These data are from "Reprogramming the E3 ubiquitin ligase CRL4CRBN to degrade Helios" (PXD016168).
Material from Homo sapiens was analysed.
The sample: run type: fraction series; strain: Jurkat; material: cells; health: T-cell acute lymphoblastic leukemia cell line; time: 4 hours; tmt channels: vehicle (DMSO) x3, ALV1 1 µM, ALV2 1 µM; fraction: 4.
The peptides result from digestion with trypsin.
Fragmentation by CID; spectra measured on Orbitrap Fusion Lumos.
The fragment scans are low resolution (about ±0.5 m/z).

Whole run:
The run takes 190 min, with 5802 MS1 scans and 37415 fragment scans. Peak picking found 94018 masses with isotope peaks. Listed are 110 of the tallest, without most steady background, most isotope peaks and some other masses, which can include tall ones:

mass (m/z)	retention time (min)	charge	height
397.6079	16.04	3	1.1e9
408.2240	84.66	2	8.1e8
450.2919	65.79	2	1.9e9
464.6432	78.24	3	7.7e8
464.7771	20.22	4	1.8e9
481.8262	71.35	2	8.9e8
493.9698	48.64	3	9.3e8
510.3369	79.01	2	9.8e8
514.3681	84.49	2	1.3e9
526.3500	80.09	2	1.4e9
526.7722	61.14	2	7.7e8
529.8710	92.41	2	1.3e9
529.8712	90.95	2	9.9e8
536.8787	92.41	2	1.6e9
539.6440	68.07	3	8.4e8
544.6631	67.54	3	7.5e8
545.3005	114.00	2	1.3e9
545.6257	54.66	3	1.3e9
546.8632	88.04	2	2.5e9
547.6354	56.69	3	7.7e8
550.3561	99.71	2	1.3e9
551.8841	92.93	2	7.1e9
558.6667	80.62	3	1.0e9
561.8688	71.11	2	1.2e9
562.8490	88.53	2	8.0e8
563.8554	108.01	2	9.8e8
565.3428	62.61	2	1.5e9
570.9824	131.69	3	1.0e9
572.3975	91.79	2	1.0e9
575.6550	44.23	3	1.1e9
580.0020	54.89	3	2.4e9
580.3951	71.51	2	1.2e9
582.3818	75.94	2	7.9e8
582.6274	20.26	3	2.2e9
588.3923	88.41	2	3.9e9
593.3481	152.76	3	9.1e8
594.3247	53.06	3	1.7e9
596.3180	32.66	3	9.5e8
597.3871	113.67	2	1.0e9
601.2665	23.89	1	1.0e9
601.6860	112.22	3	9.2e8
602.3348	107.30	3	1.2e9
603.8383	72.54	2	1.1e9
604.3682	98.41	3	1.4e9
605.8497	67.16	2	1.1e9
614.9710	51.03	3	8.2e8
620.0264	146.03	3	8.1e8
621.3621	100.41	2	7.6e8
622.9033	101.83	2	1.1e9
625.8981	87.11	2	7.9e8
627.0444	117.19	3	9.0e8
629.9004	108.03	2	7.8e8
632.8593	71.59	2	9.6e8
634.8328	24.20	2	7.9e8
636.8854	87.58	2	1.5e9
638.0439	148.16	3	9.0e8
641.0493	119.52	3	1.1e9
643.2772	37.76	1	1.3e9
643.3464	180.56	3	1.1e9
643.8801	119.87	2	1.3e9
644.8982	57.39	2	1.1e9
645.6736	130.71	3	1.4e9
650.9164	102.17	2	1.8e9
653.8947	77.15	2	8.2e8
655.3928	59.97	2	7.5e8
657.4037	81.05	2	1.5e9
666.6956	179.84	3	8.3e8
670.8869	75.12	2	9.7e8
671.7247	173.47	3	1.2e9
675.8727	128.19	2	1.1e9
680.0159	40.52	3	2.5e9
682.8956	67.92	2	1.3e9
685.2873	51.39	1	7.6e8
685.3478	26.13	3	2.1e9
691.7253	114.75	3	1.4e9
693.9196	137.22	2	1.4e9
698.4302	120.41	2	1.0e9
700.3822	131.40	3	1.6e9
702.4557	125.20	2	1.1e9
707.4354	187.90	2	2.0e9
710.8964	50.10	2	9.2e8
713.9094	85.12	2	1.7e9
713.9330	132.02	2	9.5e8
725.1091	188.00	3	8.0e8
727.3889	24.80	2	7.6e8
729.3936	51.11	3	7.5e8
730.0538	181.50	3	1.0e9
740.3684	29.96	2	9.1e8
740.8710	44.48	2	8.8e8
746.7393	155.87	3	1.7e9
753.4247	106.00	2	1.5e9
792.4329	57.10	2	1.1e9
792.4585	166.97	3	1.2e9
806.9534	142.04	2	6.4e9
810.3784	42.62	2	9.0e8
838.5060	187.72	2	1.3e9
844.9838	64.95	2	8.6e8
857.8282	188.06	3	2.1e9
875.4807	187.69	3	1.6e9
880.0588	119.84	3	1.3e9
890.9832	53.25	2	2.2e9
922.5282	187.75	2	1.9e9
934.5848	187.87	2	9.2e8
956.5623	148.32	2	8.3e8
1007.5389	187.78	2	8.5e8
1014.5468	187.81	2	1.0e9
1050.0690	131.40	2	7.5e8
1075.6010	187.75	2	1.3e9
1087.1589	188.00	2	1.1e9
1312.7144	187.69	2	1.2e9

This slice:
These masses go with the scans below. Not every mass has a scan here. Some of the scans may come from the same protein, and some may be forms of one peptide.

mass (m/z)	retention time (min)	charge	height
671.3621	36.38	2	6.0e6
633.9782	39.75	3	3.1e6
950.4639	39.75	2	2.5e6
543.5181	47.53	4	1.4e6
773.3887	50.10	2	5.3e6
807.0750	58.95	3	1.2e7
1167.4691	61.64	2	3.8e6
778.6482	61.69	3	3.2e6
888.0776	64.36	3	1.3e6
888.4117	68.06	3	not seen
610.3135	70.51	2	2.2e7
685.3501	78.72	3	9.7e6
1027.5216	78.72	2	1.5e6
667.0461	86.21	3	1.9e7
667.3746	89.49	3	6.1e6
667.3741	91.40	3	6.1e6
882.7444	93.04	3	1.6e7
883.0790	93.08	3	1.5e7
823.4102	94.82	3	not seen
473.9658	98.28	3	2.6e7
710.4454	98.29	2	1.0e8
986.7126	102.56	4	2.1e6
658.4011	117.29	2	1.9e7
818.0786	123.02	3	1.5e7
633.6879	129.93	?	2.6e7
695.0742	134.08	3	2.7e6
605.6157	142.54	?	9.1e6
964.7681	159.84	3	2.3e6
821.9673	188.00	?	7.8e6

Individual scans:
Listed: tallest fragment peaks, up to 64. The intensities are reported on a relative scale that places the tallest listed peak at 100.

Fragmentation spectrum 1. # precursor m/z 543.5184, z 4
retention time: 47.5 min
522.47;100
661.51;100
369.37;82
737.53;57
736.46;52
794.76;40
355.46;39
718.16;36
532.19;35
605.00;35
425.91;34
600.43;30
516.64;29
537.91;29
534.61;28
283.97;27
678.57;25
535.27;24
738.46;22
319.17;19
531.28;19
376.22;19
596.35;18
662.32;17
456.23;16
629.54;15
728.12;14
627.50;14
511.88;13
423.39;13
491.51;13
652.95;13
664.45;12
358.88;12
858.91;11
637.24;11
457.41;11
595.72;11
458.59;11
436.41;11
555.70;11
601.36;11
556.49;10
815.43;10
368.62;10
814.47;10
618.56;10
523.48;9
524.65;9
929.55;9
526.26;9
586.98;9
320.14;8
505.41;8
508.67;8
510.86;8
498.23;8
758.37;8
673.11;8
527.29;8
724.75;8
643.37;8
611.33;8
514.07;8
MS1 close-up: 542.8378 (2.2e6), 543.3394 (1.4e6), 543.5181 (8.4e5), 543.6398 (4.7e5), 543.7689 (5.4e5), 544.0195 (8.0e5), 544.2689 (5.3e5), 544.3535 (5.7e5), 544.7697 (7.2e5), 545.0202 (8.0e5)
Top hit: (+229.16)-EIAGHIMEFSQDQHGSR (prob. 99%)
Annotation:
319.17	y3
456.23	y4
531.28	y9²⁺
595.72	y10²⁺
661.51	y11²⁺
718.16	y12²⁺
605.00	y16³⁺
600.43	b4
737.53	b5
369.37	b5²⁺
425.91	b6²⁺
491.51	b7²⁺
629.54	b9²⁺
673.11	b10²⁺
794.76	b12²⁺
601.36	b4 isotope
738.46	b5 isotope

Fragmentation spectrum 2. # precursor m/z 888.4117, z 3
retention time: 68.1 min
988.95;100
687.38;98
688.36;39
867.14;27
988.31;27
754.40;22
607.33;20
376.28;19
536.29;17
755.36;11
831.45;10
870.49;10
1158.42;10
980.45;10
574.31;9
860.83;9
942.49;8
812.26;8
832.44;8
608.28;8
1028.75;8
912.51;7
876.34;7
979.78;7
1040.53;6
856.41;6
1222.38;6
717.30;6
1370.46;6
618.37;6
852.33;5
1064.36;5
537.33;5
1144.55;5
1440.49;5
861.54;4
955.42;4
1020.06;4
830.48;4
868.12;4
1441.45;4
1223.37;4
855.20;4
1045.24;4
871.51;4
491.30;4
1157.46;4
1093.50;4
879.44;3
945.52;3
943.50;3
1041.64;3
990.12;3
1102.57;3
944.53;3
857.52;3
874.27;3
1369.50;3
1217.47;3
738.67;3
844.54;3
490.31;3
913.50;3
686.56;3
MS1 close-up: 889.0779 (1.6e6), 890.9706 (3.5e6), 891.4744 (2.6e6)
Top hit: (+229.16)-SQEIPQQM(+15.99)N(+0.98)GSDC(+57.02)GMFAC(+57.02)K(+229.16) (prob. 70%); alternatively (+229.16)-SQEIPQQM(+15.99)NGSDC(+57.02)GMFAC(+57.02)K(+229.16) as its M+1 isotope (prob. 15%)
The 1 Da shift has two readings: isotope or deamidation.
Annotation, assuming the first:
376.28	y1
536.29	y2
607.33	y3
754.40	y4
942.49	y6
1102.57	y7
1217.47	y8
812.26	y12²⁺
876.34	y13²⁺
988.95	y15²⁺
574.31	b3
687.38	b4
912.51	b6
1040.53	b7
861.54	b13²⁺
955.42	b15²⁺
1144.55	b18²⁺
852.33	b13-H2O²⁺
537.33	y2 isotope
608.28	y3 isotope
688.36	b4 isotope
755.36	y4 isotope
913.50	b6 isotope
943.50	y6 isotope
1041.64	b7 isotope

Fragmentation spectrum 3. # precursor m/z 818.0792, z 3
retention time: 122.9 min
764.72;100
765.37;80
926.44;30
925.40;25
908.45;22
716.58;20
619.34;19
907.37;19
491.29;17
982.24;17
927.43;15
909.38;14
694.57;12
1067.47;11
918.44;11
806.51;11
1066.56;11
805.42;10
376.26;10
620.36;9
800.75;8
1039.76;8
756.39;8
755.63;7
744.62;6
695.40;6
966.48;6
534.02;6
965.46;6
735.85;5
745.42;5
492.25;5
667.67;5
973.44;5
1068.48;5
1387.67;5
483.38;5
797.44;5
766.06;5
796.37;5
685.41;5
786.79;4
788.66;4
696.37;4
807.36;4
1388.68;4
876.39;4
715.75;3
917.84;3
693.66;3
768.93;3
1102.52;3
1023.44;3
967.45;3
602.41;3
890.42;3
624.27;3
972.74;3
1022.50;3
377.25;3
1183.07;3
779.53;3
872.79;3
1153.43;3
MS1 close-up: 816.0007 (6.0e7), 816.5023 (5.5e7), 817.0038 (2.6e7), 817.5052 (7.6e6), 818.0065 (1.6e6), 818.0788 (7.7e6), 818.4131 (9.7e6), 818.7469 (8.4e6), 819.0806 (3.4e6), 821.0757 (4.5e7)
Top hit: ELHMLATEPPPGITC(+57.02)WQDK(+229.16) (prob. 99%)
Annotation:
376.26	y1
491.29	y2
619.34	y3
805.42	y4
965.46	y5
1066.56	y6
764.72	y11²⁺
624.27	b5
796.37	b7
925.40	b8
1022.50	b9
602.41	y3-NH3
907.37	b8-H2O
908.45	b16-H2O²⁺ or b8-NH3
377.25	y1 isotope
492.25	y2 isotope
620.36	y3 isotope

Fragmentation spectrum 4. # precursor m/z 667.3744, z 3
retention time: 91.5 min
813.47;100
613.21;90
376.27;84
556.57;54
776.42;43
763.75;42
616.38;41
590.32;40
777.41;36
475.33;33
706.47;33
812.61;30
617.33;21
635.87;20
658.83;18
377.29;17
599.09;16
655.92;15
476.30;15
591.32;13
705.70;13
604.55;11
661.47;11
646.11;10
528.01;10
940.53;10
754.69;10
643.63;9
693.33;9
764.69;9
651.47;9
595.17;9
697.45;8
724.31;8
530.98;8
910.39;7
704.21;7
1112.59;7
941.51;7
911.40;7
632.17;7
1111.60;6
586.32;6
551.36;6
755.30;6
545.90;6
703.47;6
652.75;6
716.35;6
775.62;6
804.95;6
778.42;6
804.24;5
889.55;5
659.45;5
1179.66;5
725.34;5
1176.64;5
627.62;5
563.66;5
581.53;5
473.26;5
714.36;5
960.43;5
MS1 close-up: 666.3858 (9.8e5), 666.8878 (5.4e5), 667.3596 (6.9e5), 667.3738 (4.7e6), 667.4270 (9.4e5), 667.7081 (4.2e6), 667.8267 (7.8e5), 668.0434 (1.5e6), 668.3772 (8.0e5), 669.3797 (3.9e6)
Top hit: (+229.16)-TN(+0.98)GLPVQNGIDADVK(+229.16) (prob. 90%)
Annotation:
376.27	y1
475.33	y2
590.32	y3
776.42	y5
889.55	y6
530.98	y8²⁺
595.17	y9²⁺
693.33	y11²⁺
616.38	b4
812.61	b6
940.53	b7
528.01	b8²⁺
1111.60	b9
556.57	b9²⁺
613.21	b10²⁺
705.70	b12²⁺
763.75	b13²⁺
377.29	y1 isotope
591.32	y3 isotope
617.33	b4 isotope
941.51	b7 isotope

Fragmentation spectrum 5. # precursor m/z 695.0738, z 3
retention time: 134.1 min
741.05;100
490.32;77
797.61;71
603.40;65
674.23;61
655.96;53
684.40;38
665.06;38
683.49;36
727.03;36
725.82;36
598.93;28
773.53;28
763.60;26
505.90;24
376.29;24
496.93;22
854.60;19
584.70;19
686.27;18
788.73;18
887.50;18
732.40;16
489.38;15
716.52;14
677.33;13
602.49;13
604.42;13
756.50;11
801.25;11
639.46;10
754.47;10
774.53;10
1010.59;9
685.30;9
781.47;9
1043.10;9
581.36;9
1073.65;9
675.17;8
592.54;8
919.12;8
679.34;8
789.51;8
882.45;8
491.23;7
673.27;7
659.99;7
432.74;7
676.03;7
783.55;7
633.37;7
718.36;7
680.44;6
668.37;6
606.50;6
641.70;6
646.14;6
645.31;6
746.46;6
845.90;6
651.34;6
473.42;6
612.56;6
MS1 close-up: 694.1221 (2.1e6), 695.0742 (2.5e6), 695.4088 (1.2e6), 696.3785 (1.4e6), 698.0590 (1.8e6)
Top hit: (+229.16)-TLHSLTQWNGLINK(+229.16) (prob. 99%)
Annotation:
376.29	y1
490.32	y2
603.40	y3
716.52	y4
773.53	y5
887.50	y6
1073.65	y7
581.36	b3
668.37	b4
781.47	b5
882.45	b6
1010.59	b7
505.90	b7²⁺
598.93	b8²⁺
655.96	b9²⁺
684.40	b10²⁺
741.05	b11²⁺
797.61	b12²⁺
854.60	b13²⁺
756.50	y5-NH3
496.93	b7-H2O²⁺
491.23	y2 isotope
604.42	y3 isotope
774.53	y5 isotope

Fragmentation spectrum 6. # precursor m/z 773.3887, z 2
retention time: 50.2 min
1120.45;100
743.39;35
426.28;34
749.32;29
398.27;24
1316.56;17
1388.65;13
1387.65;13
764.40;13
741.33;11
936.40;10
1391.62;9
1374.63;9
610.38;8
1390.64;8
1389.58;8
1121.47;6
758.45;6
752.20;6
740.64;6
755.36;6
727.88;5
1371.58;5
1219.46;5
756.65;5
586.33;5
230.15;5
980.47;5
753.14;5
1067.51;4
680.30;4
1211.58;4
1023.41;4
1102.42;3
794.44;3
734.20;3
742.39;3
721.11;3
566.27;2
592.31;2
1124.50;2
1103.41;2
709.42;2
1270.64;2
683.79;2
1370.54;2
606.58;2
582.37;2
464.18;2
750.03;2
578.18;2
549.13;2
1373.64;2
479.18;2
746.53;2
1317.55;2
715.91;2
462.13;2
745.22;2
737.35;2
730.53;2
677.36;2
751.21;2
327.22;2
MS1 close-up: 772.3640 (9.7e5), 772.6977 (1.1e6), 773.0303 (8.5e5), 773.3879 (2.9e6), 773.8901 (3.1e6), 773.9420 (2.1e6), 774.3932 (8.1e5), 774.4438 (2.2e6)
Top hit: (+229.16)-PVPSPSWSGSC(+57.02)R (prob. 99%)
Annotation:
479.18	y4
566.27	y5
752.20	y6
936.40	y8
1023.41	y9
1120.45	y10
1219.46	y11
327.22	b1
426.28	b2
610.38	b4
794.44	b6
980.47	b7
1067.51	b8
1124.50	b9
1211.58	b10
1371.58	b11
734.20	y6-H2O
1102.42	y10-H2O
592.31	b4-H2O
398.27	a2
582.37	a4
764.40	prec-H2O²⁺
1121.47	y10 isotope

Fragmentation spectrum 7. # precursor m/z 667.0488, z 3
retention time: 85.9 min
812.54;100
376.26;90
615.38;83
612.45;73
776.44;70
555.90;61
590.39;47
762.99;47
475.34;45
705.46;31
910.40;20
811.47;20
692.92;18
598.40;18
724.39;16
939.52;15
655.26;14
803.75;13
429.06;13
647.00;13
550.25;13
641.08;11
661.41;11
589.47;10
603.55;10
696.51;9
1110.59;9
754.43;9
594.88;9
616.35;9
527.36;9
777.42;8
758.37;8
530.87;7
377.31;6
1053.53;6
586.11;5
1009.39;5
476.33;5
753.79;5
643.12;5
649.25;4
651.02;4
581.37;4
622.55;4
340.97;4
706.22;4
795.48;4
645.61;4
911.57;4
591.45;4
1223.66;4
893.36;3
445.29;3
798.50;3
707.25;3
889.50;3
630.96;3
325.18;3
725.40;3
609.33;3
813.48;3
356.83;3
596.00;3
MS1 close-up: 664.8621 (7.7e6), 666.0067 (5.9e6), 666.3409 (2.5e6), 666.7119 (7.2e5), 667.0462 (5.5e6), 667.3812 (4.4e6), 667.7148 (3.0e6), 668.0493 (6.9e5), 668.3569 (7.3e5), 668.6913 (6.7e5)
Relative to scan 4, the neutral mass is about 0.98 Da lighter. Shared peaks include that scan's y1, y2, y3, y5, y6, y8²⁺, y9²⁺ and y11²⁺.
Top hit: (+229.16)-TNGLPVQNGIDADVK(+229.16) (prob. 99%)
Annotation:
376.26	y1
475.34	y2
590.39	y3
661.41	y4
776.44	y5
889.50	y6
530.87	y8²⁺
594.88	y9²⁺
692.92	y11²⁺
445.29	b2
615.38	b4
811.47	b6
939.52	b7
1053.53	b8
527.36	b8²⁺
1110.59	b9
555.90	b9²⁺
1223.66	b10
612.45	b10²⁺
705.46	b12²⁺
762.99	b13²⁺
812.54	b14²⁺
758.37	y5-H2O
598.40	b4-NH3
603.55	b10-H2O²⁺
696.51	b12-H2O²⁺
377.31	y1 isotope
476.33	y2 isotope
591.45	y3 isotope
616.35	b4 isotope
777.42	y5 isotope

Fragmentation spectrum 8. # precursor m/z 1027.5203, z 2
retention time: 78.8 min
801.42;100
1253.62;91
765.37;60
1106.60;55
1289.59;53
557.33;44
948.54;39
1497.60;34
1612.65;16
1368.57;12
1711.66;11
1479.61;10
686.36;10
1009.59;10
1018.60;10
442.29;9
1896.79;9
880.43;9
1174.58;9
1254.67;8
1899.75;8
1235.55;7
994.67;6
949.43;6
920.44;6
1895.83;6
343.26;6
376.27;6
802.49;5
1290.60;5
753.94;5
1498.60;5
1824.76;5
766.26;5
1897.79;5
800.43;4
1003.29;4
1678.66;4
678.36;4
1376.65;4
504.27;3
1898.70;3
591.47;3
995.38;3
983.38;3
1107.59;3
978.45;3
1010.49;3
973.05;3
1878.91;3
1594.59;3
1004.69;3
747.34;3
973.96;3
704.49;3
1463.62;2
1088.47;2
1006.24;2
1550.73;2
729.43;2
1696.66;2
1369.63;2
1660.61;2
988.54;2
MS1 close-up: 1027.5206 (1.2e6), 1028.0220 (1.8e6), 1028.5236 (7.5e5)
Top hit: (+229.16)-LVDEDFPEDSSSQK(+229.16) (prob. 99%)
Annotation:
376.27	y1
504.27	y2
591.47	y3
678.36	y4
765.37	y5
880.43	y6
1009.59	y7
1106.60	y8
1253.62	y9
1368.57	y10
1497.60	y11
1612.65	y12
1711.66	y13
343.26	b1
442.29	b2
557.33	b3
686.36	b4
801.42	b5
948.54	b6
1174.58	b8
1289.59	b9
1376.65	b10
1463.62	b11
1550.73	b12
1678.66	b13
747.34	y5-H2O
1088.47	y8-H2O
1235.55	y9-H2O
1479.61	y11-H2O
1594.59	y12-H2O
920.44	a6
1018.60	prec-H2O²⁺
766.26	y5 isotope
802.49	b5 isotope
949.43	b6 isotope
1010.49	y7 isotope
1107.59	y8 isotope
1254.67	y9 isotope
1290.60	b9 isotope
1369.63	y10 isotope
1498.60	y11 isotope

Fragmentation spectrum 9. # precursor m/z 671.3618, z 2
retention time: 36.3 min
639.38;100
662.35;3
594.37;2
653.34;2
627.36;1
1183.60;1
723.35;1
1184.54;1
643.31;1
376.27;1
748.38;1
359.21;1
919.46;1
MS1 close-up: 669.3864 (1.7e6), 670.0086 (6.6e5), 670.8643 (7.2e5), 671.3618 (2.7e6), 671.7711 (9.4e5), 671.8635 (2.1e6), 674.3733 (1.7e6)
Top hit: (+229.16)-EM(+15.99)IESMK(+229.16) (prob. 90%)
Annotation:
376.27	y1
594.37	y3
748.38	b4
662.35	prec-H2O²⁺

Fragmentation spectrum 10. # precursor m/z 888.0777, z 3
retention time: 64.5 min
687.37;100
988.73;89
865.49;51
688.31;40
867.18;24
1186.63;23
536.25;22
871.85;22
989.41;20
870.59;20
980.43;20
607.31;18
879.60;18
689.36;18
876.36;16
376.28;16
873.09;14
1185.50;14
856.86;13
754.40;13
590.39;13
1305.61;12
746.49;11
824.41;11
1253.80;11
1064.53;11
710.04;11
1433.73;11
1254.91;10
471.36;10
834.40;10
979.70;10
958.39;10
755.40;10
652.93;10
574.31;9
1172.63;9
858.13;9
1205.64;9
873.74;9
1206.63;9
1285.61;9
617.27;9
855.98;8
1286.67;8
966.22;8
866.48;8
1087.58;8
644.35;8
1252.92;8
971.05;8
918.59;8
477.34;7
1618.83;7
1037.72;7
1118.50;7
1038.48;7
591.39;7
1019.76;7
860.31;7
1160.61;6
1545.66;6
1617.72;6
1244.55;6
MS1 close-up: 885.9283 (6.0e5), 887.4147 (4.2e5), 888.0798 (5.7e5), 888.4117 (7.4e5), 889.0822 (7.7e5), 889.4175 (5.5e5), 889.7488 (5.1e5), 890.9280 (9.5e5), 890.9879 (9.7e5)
Top hit: (+229.16)-SQEIPQQMNGSDC(+57.02)GM(+15.99)FAC(+57.02)K(+229.16) (prob. 99%)
Annotation:
376.28	y1
536.25	y2
607.31	y3
754.40	y4
958.39	y6
1118.50	y7
617.27	y8²⁺
746.49	y11²⁺
876.36	y13²⁺
988.73	y15²⁺
574.31	b3
687.37	b4
1285.61	b9
590.39	y3-NH3
688.31	b4 isotope
1286.67	b9 isotope

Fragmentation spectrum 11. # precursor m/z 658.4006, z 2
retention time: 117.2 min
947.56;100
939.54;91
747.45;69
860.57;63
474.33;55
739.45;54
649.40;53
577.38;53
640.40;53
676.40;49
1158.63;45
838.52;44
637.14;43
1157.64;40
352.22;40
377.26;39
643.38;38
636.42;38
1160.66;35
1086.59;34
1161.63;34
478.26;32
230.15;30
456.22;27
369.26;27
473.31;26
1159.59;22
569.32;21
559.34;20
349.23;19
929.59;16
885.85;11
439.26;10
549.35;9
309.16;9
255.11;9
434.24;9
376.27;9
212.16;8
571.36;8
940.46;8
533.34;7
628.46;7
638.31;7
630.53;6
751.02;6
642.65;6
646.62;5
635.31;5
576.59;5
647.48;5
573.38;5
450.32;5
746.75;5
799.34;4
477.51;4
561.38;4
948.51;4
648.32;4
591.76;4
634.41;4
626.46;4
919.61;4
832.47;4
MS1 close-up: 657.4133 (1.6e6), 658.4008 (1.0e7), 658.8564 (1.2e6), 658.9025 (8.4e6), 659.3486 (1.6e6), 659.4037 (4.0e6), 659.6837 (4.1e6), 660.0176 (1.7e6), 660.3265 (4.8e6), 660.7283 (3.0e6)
Top hit: (+229.16)-FTVVAISPPR (prob. 99%)
Annotation:
369.26	y3
456.22	y4
569.32	y5
640.40	y6
739.45	y7
838.52	y8
939.54	y9
377.26	b1
478.26	b2
577.38	b3
676.40	b4
747.45	b5
860.57	b6
947.56	b7
255.11	y2-NH3
439.26	y4-NH3
559.34	b3-H2O
929.59	b7-H2O
349.23	a1
450.32	a2
549.35	a3
832.47	a6
919.61	a7
649.40	prec-H2O²⁺
940.46	y9 isotope
948.51	b7 isotope

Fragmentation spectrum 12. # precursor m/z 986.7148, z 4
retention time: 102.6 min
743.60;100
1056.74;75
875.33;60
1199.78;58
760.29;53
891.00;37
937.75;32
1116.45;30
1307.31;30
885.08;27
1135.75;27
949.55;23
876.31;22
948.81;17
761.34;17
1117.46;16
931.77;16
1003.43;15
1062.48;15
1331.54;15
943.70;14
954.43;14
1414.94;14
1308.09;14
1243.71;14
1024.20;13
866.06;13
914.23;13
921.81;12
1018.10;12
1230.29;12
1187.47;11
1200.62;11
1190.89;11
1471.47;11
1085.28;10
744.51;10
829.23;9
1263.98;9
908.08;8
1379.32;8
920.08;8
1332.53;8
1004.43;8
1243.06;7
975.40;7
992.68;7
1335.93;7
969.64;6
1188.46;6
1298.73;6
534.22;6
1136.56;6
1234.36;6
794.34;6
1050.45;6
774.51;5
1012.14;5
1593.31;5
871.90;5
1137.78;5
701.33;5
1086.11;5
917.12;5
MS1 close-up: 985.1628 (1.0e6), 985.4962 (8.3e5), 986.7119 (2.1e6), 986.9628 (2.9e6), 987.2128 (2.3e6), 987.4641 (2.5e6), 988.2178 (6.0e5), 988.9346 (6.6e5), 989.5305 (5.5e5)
Top hit: (+229.16)-EAASLLEAGEERPGEQSQGTQSQGSALQDPEC(+57.02)FAH (prob. 99%)
Annotation:
534.22	y4
760.29	y6
875.33	y7
1003.43	y8
1116.45	y9
1187.47	y10
1331.54	y12
917.12	y17²⁺
1230.29	y23²⁺
701.33	b5
743.60	b12²⁺
885.08	b15²⁺
992.68	b17²⁺
1056.74	b18²⁺
1085.28	b19²⁺
1135.75	b20²⁺
1199.78	b21²⁺
1243.06	b22²⁺
1307.31	b23²⁺
1335.93	b24²⁺
1379.32	b25²⁺
1414.94	b26²⁺
1471.47	b27²⁺
908.08	y17-H2O²⁺
761.34	y6 isotope
876.31	y7 isotope
1004.43	y8 isotope
1117.46	y9 isotope
1188.46	y10 isotope
1332.53	y12 isotope

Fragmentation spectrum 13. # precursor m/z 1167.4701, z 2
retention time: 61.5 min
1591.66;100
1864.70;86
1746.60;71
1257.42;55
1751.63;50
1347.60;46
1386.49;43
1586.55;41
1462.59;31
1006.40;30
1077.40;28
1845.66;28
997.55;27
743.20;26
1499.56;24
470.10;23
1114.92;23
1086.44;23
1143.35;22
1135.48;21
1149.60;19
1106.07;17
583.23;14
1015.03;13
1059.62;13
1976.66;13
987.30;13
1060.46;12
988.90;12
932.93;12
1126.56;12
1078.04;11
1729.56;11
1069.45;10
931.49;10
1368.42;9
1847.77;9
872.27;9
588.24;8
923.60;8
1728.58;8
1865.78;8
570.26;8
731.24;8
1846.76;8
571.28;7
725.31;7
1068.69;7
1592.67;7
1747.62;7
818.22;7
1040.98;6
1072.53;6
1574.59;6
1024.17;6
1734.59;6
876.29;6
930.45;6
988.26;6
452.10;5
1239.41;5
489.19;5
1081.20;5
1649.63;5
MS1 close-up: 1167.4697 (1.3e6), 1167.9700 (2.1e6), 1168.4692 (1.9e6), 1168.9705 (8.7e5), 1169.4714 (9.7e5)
Top hit: NTAAMVC(+57.02)SLENRDEC(+57.02)LM(+15.99)C(+57.02)GS (prob. 99%)
Annotation:
470.10	y4
583.23	y5
743.20	y6
872.27	y7
987.30	y8
1143.35	y9
1257.42	y10
1386.49	y11
1499.56	y12
1586.55	y13
1746.60	y14
1845.66	y15
923.60	y15²⁺
1976.66	y16
988.90	y16²⁺
489.19	b5
588.24	b6
1077.40	b10
1347.60	b12
1462.59	b13
1591.66	b14
1751.63	b15
876.29	b15²⁺
1864.70	b16
932.93	b16²⁺
1006.40	b17²⁺
1086.44	b18²⁺
1114.92	b19²⁺
452.10	y4-H2O
725.31	y6-H2O
1239.41	y10-H2O
1368.42	y11-H2O
1728.58	y14-H2O
1729.56	y14-NH3
570.26	b6-H2O
731.24	b7-NH3
818.22	b8-NH3
930.45	b9-H2O
931.49	b9-NH3
1574.59	b14-NH3
1734.59	b15-NH3
988.26	y8 isotope
1592.67	b14 isotope
1747.62	y14 isotope
1865.78	b16 isotope

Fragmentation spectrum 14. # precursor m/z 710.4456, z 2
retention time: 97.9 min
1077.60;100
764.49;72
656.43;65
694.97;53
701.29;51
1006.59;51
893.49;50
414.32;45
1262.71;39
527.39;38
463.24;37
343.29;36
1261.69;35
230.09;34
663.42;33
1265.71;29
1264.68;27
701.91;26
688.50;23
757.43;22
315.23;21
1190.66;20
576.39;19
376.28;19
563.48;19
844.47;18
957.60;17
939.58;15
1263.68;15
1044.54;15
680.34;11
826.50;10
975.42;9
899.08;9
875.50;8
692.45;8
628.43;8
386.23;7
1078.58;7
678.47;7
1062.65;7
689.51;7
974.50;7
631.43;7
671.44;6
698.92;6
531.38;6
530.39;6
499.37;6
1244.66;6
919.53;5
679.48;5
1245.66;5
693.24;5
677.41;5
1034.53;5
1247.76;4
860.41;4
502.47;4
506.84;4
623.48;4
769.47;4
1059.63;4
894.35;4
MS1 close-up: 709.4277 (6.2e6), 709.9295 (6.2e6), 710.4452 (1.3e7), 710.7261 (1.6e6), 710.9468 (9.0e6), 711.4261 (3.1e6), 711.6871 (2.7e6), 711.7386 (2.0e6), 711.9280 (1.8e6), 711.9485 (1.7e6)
Top hit: (+229.16)-IALETSLSK(+229.16) (prob. 99%)
Annotation:
376.28	y1
463.24	y2
576.39	y3
663.42	y4
764.49	y5
893.49	y6
1006.59	y7
1077.60	y8
343.29	b1
414.32	b2
527.39	b3
656.43	b4
757.43	b5
844.47	b6
957.60	b7
1044.54	b8
875.50	y6-H2O
1059.63	y8-H2O
530.39	y8-H2O²⁺
826.50	b6-H2O
939.58	b7-H2O
315.23	a1
386.23	a2
499.37	a3
628.43	a4
701.29	prec-H2O²⁺
894.35	y6 isotope
1078.58	y8 isotope

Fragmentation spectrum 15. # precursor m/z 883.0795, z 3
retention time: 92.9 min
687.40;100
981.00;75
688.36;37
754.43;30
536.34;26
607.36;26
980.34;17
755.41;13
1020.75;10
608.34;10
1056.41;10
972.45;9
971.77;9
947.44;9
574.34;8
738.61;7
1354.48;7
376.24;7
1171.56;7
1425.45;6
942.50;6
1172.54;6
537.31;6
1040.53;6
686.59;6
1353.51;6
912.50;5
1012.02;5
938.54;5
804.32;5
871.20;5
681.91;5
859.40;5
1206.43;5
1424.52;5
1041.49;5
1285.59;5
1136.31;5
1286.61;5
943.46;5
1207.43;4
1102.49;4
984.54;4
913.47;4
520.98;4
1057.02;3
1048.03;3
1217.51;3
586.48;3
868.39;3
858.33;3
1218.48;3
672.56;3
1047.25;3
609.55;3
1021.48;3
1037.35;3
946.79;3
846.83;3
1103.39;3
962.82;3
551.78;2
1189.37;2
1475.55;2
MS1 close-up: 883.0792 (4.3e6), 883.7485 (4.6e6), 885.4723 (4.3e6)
Top hit: (+229.16)-SQEIPQQMNGSDC(+57.02)GMFAC(+57.02)K(+229.16) as its M+1 isotope (prob. 75%); alternatively (+229.16)-SQEIPQQMN(+0.98)GSDC(+57.02)GMFAC(+57.02)K(+229.16) (prob. 25%)
The 1 Da shift has two readings: isotope or deamidation.
Annotation, assuming the first:
376.24	y1
536.34	y2
607.36	y3
754.43	y4
942.50	y6
1102.49	y7
551.78	y7²⁺
1217.51	y8
1475.55	y11
980.34	y15²⁺
574.34	b3
687.40	b4
912.50	b6
1040.53	b7
1171.56	b8
1285.59	b9
1020.75	b16²⁺
1056.41	b17²⁺
971.77	y15-H2O²⁺ or y15-NH3²⁺
537.31	y2 isotope
608.34	y3 isotope
688.36	b4 isotope
755.41	y4 isotope
913.47	b6 isotope
943.46	y6 isotope
1041.49	b7 isotope
1103.39	y7 isotope
1172.54	b8 isotope
1218.48	y8 isotope

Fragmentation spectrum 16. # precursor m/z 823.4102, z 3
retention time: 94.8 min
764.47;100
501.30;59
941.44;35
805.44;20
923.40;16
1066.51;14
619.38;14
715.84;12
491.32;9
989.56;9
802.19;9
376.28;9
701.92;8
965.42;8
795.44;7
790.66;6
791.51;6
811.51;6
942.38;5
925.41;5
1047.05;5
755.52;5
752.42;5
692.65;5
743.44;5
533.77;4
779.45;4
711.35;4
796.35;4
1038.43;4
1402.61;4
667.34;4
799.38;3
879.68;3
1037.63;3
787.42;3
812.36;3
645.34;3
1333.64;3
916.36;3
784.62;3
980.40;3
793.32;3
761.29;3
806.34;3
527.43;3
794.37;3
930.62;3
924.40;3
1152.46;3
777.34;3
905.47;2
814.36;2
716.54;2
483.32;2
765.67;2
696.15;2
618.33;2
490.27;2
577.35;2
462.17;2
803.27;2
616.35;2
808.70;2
Compared with scan 3, this peptide measures about 15.99 Da heavier. The peaks in common include that scan's y1, y2, y3, y4, y5, y6 and y11²⁺. Moved by the same mass: that scan's b8 to 941.44.
Top hit: ELHM(+15.99)LATEPPPGITC(+57.02)WQDK(+229.16) (prob. 99%)
Annotation:
376.28	y1
491.32	y2
619.38	y3
805.44	y4
965.42	y5
483.32	y5²⁺
1066.51	y6
533.77	y6²⁺
1333.64	y9
667.34	y9²⁺
715.84	y10²⁺
764.47	y11²⁺
879.68	y13²⁺
711.35	b6
941.44	b8
645.34	b12²⁺
1402.61	b13
701.92	b13²⁺
752.42	b14²⁺
925.41	b16²⁺
989.56	b17²⁺
1047.05	b18²⁺
787.42	y4-H2O
923.40	b8-H2O
806.34	y4 isotope
924.40	b8-H2O isotope
942.38	b8 isotope

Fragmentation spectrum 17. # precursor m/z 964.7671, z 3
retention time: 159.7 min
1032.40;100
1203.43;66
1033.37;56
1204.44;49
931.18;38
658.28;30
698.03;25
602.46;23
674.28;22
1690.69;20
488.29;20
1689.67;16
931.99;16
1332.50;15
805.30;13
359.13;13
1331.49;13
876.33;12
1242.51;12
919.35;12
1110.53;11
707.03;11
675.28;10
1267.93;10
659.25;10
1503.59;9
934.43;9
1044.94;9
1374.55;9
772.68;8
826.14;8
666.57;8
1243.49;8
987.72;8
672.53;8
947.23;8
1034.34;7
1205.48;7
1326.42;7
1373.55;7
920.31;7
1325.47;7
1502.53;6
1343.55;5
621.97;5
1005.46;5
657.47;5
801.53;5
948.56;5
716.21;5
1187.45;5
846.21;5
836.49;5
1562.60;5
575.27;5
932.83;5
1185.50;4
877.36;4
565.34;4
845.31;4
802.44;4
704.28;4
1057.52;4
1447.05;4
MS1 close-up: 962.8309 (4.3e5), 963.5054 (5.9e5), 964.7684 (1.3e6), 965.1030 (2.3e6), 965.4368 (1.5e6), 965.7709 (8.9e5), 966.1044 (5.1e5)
Top hit: (+229.16)-EEST(+79.97)YLPLTSMQPTEAMGEEPSR (prob. 45%); alternatively (+229.16)-EES(+79.97)TYLPLTSMQPTEAMGEEPSR (prob. 25%); alternatively (+229.16)-EESTY(+79.97)LPLTSMQPTEAMGEEPSR (prob. 25%)
Localization is not certain.
Annotation, assuming the first:
674.28	y6
805.30	y7
876.33	y8
1005.46	y9
602.46	y11²⁺
1331.49	y12
666.57	y12²⁺
826.14	y15²⁺
931.18	y17²⁺
575.27	b3
919.35	b5
1032.40	b6
1242.51	b8
1343.55	b9
1689.67	b12
1044.94	b16²⁺
1185.50	y11-H2O
658.28	b4-H3PO4
934.43	b6-H3PO4
836.49	b12-H2O²⁺
359.13	y3 or b1
488.29	y4 or b2
1203.43	y11 or y21²⁺
1267.93	y22²⁺ or b20²⁺
659.25	b4-H3PO4 isotope
675.28	y6 isotope
877.36	y8 isotope
920.31	b5 isotope
1033.37	b6 isotope
1243.49	b8 isotope
1690.69	b12 isotope

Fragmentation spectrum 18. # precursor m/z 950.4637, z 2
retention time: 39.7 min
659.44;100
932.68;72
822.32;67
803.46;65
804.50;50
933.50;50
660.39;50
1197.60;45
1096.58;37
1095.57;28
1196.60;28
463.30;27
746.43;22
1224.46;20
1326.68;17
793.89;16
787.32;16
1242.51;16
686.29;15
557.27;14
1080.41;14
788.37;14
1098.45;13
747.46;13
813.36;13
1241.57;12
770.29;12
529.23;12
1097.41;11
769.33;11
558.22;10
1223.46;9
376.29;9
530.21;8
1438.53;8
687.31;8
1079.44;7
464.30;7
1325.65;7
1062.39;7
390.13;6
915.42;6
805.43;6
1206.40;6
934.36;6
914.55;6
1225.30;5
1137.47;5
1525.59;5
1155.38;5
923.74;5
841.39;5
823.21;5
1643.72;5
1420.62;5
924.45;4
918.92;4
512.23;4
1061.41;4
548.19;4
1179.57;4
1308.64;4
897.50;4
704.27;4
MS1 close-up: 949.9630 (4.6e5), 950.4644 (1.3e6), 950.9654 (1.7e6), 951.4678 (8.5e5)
Top hit: EQGPYETYEGSPVSK(+229.16) (prob. 99%)
Annotation:
376.29	y1
463.30	y2
659.44	y4
746.43	y5
803.46	y6
932.68	y7
1095.57	y8
548.19	y8²⁺
1196.60	y9
1325.65	y10
793.89	y12²⁺
822.32	y13²⁺
704.27	b6
1241.57	b11
914.55	y7-H2O
915.42	y7-NH3
1179.57	y9-NH3
1308.64	y10-NH3
557.27	b5-H2O
686.29	b6-H2O
787.32	b7-H2O
1079.44	b9-H2O
1080.41	b9-NH3
1137.47	b10-NH3
1223.46	b11-H2O
1224.46	b11-NH3
1420.62	b13-NH3
464.30	y2 isotope
660.39	y4 isotope
747.46	y5 isotope
933.50	y7 isotope
1225.30	b11-NH3 isotope

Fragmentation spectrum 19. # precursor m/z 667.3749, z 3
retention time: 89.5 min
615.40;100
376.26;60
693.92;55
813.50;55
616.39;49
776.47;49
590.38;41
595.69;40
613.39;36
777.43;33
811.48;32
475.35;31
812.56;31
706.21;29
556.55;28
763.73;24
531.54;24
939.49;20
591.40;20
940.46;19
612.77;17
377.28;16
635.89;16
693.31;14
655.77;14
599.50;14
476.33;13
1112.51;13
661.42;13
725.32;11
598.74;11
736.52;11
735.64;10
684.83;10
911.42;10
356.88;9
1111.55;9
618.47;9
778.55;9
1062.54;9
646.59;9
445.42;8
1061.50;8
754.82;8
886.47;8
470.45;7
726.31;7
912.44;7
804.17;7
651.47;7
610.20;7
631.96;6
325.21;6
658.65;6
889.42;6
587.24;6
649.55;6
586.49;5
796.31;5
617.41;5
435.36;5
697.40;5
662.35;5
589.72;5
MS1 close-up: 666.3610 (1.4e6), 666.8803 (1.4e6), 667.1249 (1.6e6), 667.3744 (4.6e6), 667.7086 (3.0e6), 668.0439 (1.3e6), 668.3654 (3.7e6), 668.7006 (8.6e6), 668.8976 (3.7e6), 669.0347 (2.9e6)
The same precursor as scan 4, but 2 min earlier. A modification may sit on another residue here, which would move the fragments between the two sites. The peaks in common include scan 4's b10²⁺, b13²⁺, y1, y2, y3, y5, y6 and y11²⁺.
Top hit: (+229.16)-TNGLPVQN(+0.98)GIDADVK(+229.16) (prob. 95%)
Annotation:
376.26	y1
475.35	y2
590.38	y3
661.42	y4
776.47	y5
889.42	y6
1061.50	y8
531.54	y8²⁺
595.69	y9²⁺
693.31	y11²⁺
615.40	b4
356.88	b5²⁺
811.48	b6
939.49	b7
470.45	b7²⁺
1111.55	b9
556.55	b9²⁺
612.77	b10²⁺
706.21	b12²⁺
763.73	b13²⁺
586.49	y9-H2O²⁺
635.89	y10-H2O²⁺
445.42	y6²⁺ or b2
377.28	y1 isotope
476.33	y2 isotope
591.40	y3 isotope
616.39	b4 isotope
662.35	y4 isotope

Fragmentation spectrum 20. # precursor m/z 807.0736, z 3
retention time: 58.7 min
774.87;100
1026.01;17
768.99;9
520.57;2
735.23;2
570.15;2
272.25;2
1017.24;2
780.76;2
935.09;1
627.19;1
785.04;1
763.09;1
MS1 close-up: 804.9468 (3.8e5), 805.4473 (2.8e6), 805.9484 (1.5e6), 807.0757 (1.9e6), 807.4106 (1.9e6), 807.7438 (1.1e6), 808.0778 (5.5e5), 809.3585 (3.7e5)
Top hit: (+229.16)-RPGQSFHVNSEVNSVLS(+79.97)PR (prob. 40%); alternatively (+229.16)-RPGQSFHVNS(+79.97)EVNSVLSPR (prob. 10%); alternatively (+229.16)-RPGQSFHVNSEVNS(+79.97)VLSPR (prob. 10%)
Localization is not certain.
Annotation, assuming the first:
272.25	y2
520.57	b7²⁺
735.23	b11²⁺
1026.01	b17-H3PO4²⁺
774.87	prec-H3PO4³⁺

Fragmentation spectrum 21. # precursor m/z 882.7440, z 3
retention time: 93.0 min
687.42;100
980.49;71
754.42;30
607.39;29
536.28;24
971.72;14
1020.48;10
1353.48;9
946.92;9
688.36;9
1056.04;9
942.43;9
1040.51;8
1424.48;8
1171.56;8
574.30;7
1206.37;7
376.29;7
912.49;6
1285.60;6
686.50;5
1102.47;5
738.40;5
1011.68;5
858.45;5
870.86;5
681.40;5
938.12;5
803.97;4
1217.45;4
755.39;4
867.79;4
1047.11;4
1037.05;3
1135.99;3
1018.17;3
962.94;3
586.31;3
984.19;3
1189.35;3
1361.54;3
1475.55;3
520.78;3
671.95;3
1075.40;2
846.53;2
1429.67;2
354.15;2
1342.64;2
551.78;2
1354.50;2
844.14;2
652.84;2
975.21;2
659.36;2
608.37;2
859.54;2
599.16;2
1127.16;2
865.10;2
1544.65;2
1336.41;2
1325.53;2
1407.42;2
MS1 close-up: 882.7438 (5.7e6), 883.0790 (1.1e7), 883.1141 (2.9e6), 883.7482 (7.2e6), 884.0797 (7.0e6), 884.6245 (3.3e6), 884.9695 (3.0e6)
Against scan 10, this peptide measures about 16.00 Da lighter. Shared peaks include that scan's b3, b4, b9, y1, y2, y3 and y4. Shifted by that mass, divided by the ion's charge: scan 10's y6 to 942.43, y7 to 1102.47, y11²⁺ to 738.40, y15²⁺ to 980.49.
Top hit: (+229.16)-SQEIPQQMNGSDC(+57.02)GMFAC(+57.02)K(+229.16) (prob. 99%)
Annotation:
376.29	y1
536.28	y2
607.39	y3
754.42	y4
942.43	y6
1102.47	y7
551.78	y7²⁺
1217.45	y8
652.84	y9²⁺
1361.54	y10
681.40	y10²⁺
1475.55	y11
738.40	y11²⁺
803.97	y12²⁺
867.79	y13²⁺
980.49	y15²⁺
1037.05	y16²⁺
574.30	b3
687.42	b4
912.49	b6
1040.51	b7
1171.56	b8
1285.60	b9
1342.64	b10
671.95	b10²⁺
1429.67	b11
1544.65	b12
946.92	b15²⁺
1020.48	b16²⁺
1056.04	b17²⁺
1135.99	b18²⁺
1047.11	b17-H2O²⁺
971.72	y15-H2O²⁺ or y15-NH3²⁺
608.37	y3 isotope
688.36	b4 isotope
755.39	y4 isotope

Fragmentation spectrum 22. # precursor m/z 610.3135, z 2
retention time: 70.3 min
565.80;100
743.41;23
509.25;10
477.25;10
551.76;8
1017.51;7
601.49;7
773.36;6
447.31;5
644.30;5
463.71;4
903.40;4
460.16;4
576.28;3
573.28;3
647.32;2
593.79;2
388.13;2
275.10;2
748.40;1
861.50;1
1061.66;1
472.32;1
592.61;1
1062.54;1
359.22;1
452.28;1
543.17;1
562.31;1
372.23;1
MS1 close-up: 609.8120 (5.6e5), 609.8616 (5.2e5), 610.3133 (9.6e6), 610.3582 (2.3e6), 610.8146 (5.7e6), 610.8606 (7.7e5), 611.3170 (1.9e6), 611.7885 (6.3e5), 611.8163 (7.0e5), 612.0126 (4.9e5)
Top hit: (+229.16)-DEVAVC(+57.02)NLA (prob. 99%)
Annotation:
477.25	y4
576.28	y5
573.28	b3
644.30	b4
743.41	b5
903.40	b6
1017.51	b7
460.16	y4-NH3
601.49	prec-H2O²⁺

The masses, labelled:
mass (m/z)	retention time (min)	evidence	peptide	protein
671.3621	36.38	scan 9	(+229.16)-EM(+15.99)IESMK(+229.16)	NNT
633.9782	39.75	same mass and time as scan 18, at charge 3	EQGPYETYEGSPVSK(+229.16)	RRM1
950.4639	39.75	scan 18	EQGPYETYEGSPVSK(+229.16)	RRM1
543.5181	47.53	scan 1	(+229.16)-EIAGHIMEFSQDQHGSR	PUM1
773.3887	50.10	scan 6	(+229.16)-PVPSPSWSGSC(+57.02)R	SENP1
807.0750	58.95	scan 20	(+229.16)-RPGQSFHVNSEVNSVLS(+79.97)PR (only a guess)	PUM1, if the peptide is right
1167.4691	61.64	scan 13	NTAAMVC(+57.02)SLENRDEC(+57.02)LM(+15.99)C(+57.02)GS	RRM1
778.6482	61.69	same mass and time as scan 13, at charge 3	NTAAMVC(+57.02)SLENRDEC(+57.02)LM(+15.99)C(+57.02)GS	RRM1
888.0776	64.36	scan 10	(+229.16)-SQEIPQQMNGSDC(+57.02)GM(+15.99)FAC(+57.02)K(+229.16)	SENP1
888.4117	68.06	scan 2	(+229.16)-SQEIPQQM(+15.99)N(+0.98)GSDC(+57.02)GMFAC(+57.02)K(+229.16) (uncertain)	SENP1
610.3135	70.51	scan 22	(+229.16)-DEVAVC(+57.02)NLA	RRM1
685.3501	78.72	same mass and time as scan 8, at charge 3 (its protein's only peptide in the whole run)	(+229.16)-LVDEDFPEDSSSQK(+229.16)	RIMOC1 (rests on one peptide)
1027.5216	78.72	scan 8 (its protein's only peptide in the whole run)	(+229.16)-LVDEDFPEDSSSQK(+229.16)	RIMOC1 (rests on one peptide)
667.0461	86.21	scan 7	(+229.16)-TNGLPVQNGIDADVK(+229.16)	PUM1
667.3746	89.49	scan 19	(+229.16)-TNGLPVQN(+0.98)GIDADVK(+229.16)	PUM1
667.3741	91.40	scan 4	(+229.16)-TN(+0.98)GLPVQNGIDADVK(+229.16)	PUM1
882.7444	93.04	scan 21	(+229.16)-SQEIPQQMNGSDC(+57.02)GMFAC(+57.02)K(+229.16)	SENP1
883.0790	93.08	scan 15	(+229.16)-SQEIPQQMNGSDC(+57.02)GMFAC(+57.02)K(+229.16) as its M+1 isotope (uncertain)	SENP1
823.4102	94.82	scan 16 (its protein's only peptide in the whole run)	ELHM(+15.99)LATEPPPGITC(+57.02)WQDK(+229.16)	UBE2T (rests on one peptide)
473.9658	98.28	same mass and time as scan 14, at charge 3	(+229.16)-IALETSLSK(+229.16)	ICAM3
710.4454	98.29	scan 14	(+229.16)-IALETSLSK(+229.16)	ICAM3
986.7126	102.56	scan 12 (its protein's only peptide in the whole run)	(+229.16)-EAASLLEAGEERPGEQSQGTQSQGSALQDPEC(+57.02)FAH	MEN1 (rests on one peptide)
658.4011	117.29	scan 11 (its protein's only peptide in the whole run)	(+229.16)-FTVVAISPPR	MGAT2 (rests on one peptide)
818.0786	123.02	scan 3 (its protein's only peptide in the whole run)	ELHMLATEPPPGITC(+57.02)WQDK(+229.16)	UBE2T (rests on one peptide)
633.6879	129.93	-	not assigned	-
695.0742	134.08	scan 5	(+229.16)-TLHSLTQWNGLINK(+229.16)	HERC2 (or a close relative)
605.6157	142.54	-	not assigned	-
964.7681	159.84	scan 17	(+229.16)-EEST(+79.97)YLPLTSMQPTEAMGEEPSR (site uncertain)	ICAM3
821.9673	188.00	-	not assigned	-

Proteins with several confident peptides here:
- Scans 1, 4, 7 and 19: 2 peptides of Pumilio homolog 1 (PUM1, Q14671). These scans cover residues 279-293 and 848-864 of its 1186 residues. Scan 20 may belong here too.
- Scans 2, 6, 10, 15 and 21: 2 peptides of Sentrin-specific protease 1 (SENP1, Q9P0U3). These scans cover residues 154-165 and 591-609 of its 644 residues.
- Scans 13, 18 and 22: 3 peptides of Ribonucleoside-diphosphate reductase large subunit (RRM1, P23921). These scans cover residues 439-447, 549-563 and 773-792 of its 792 residues.
- Scans 14 and 17: 2 peptides of Intercellular adhesion molecule 3 (ICAM3, P32942). These scans cover residues 63-71 and 523-545 of its 547 residues.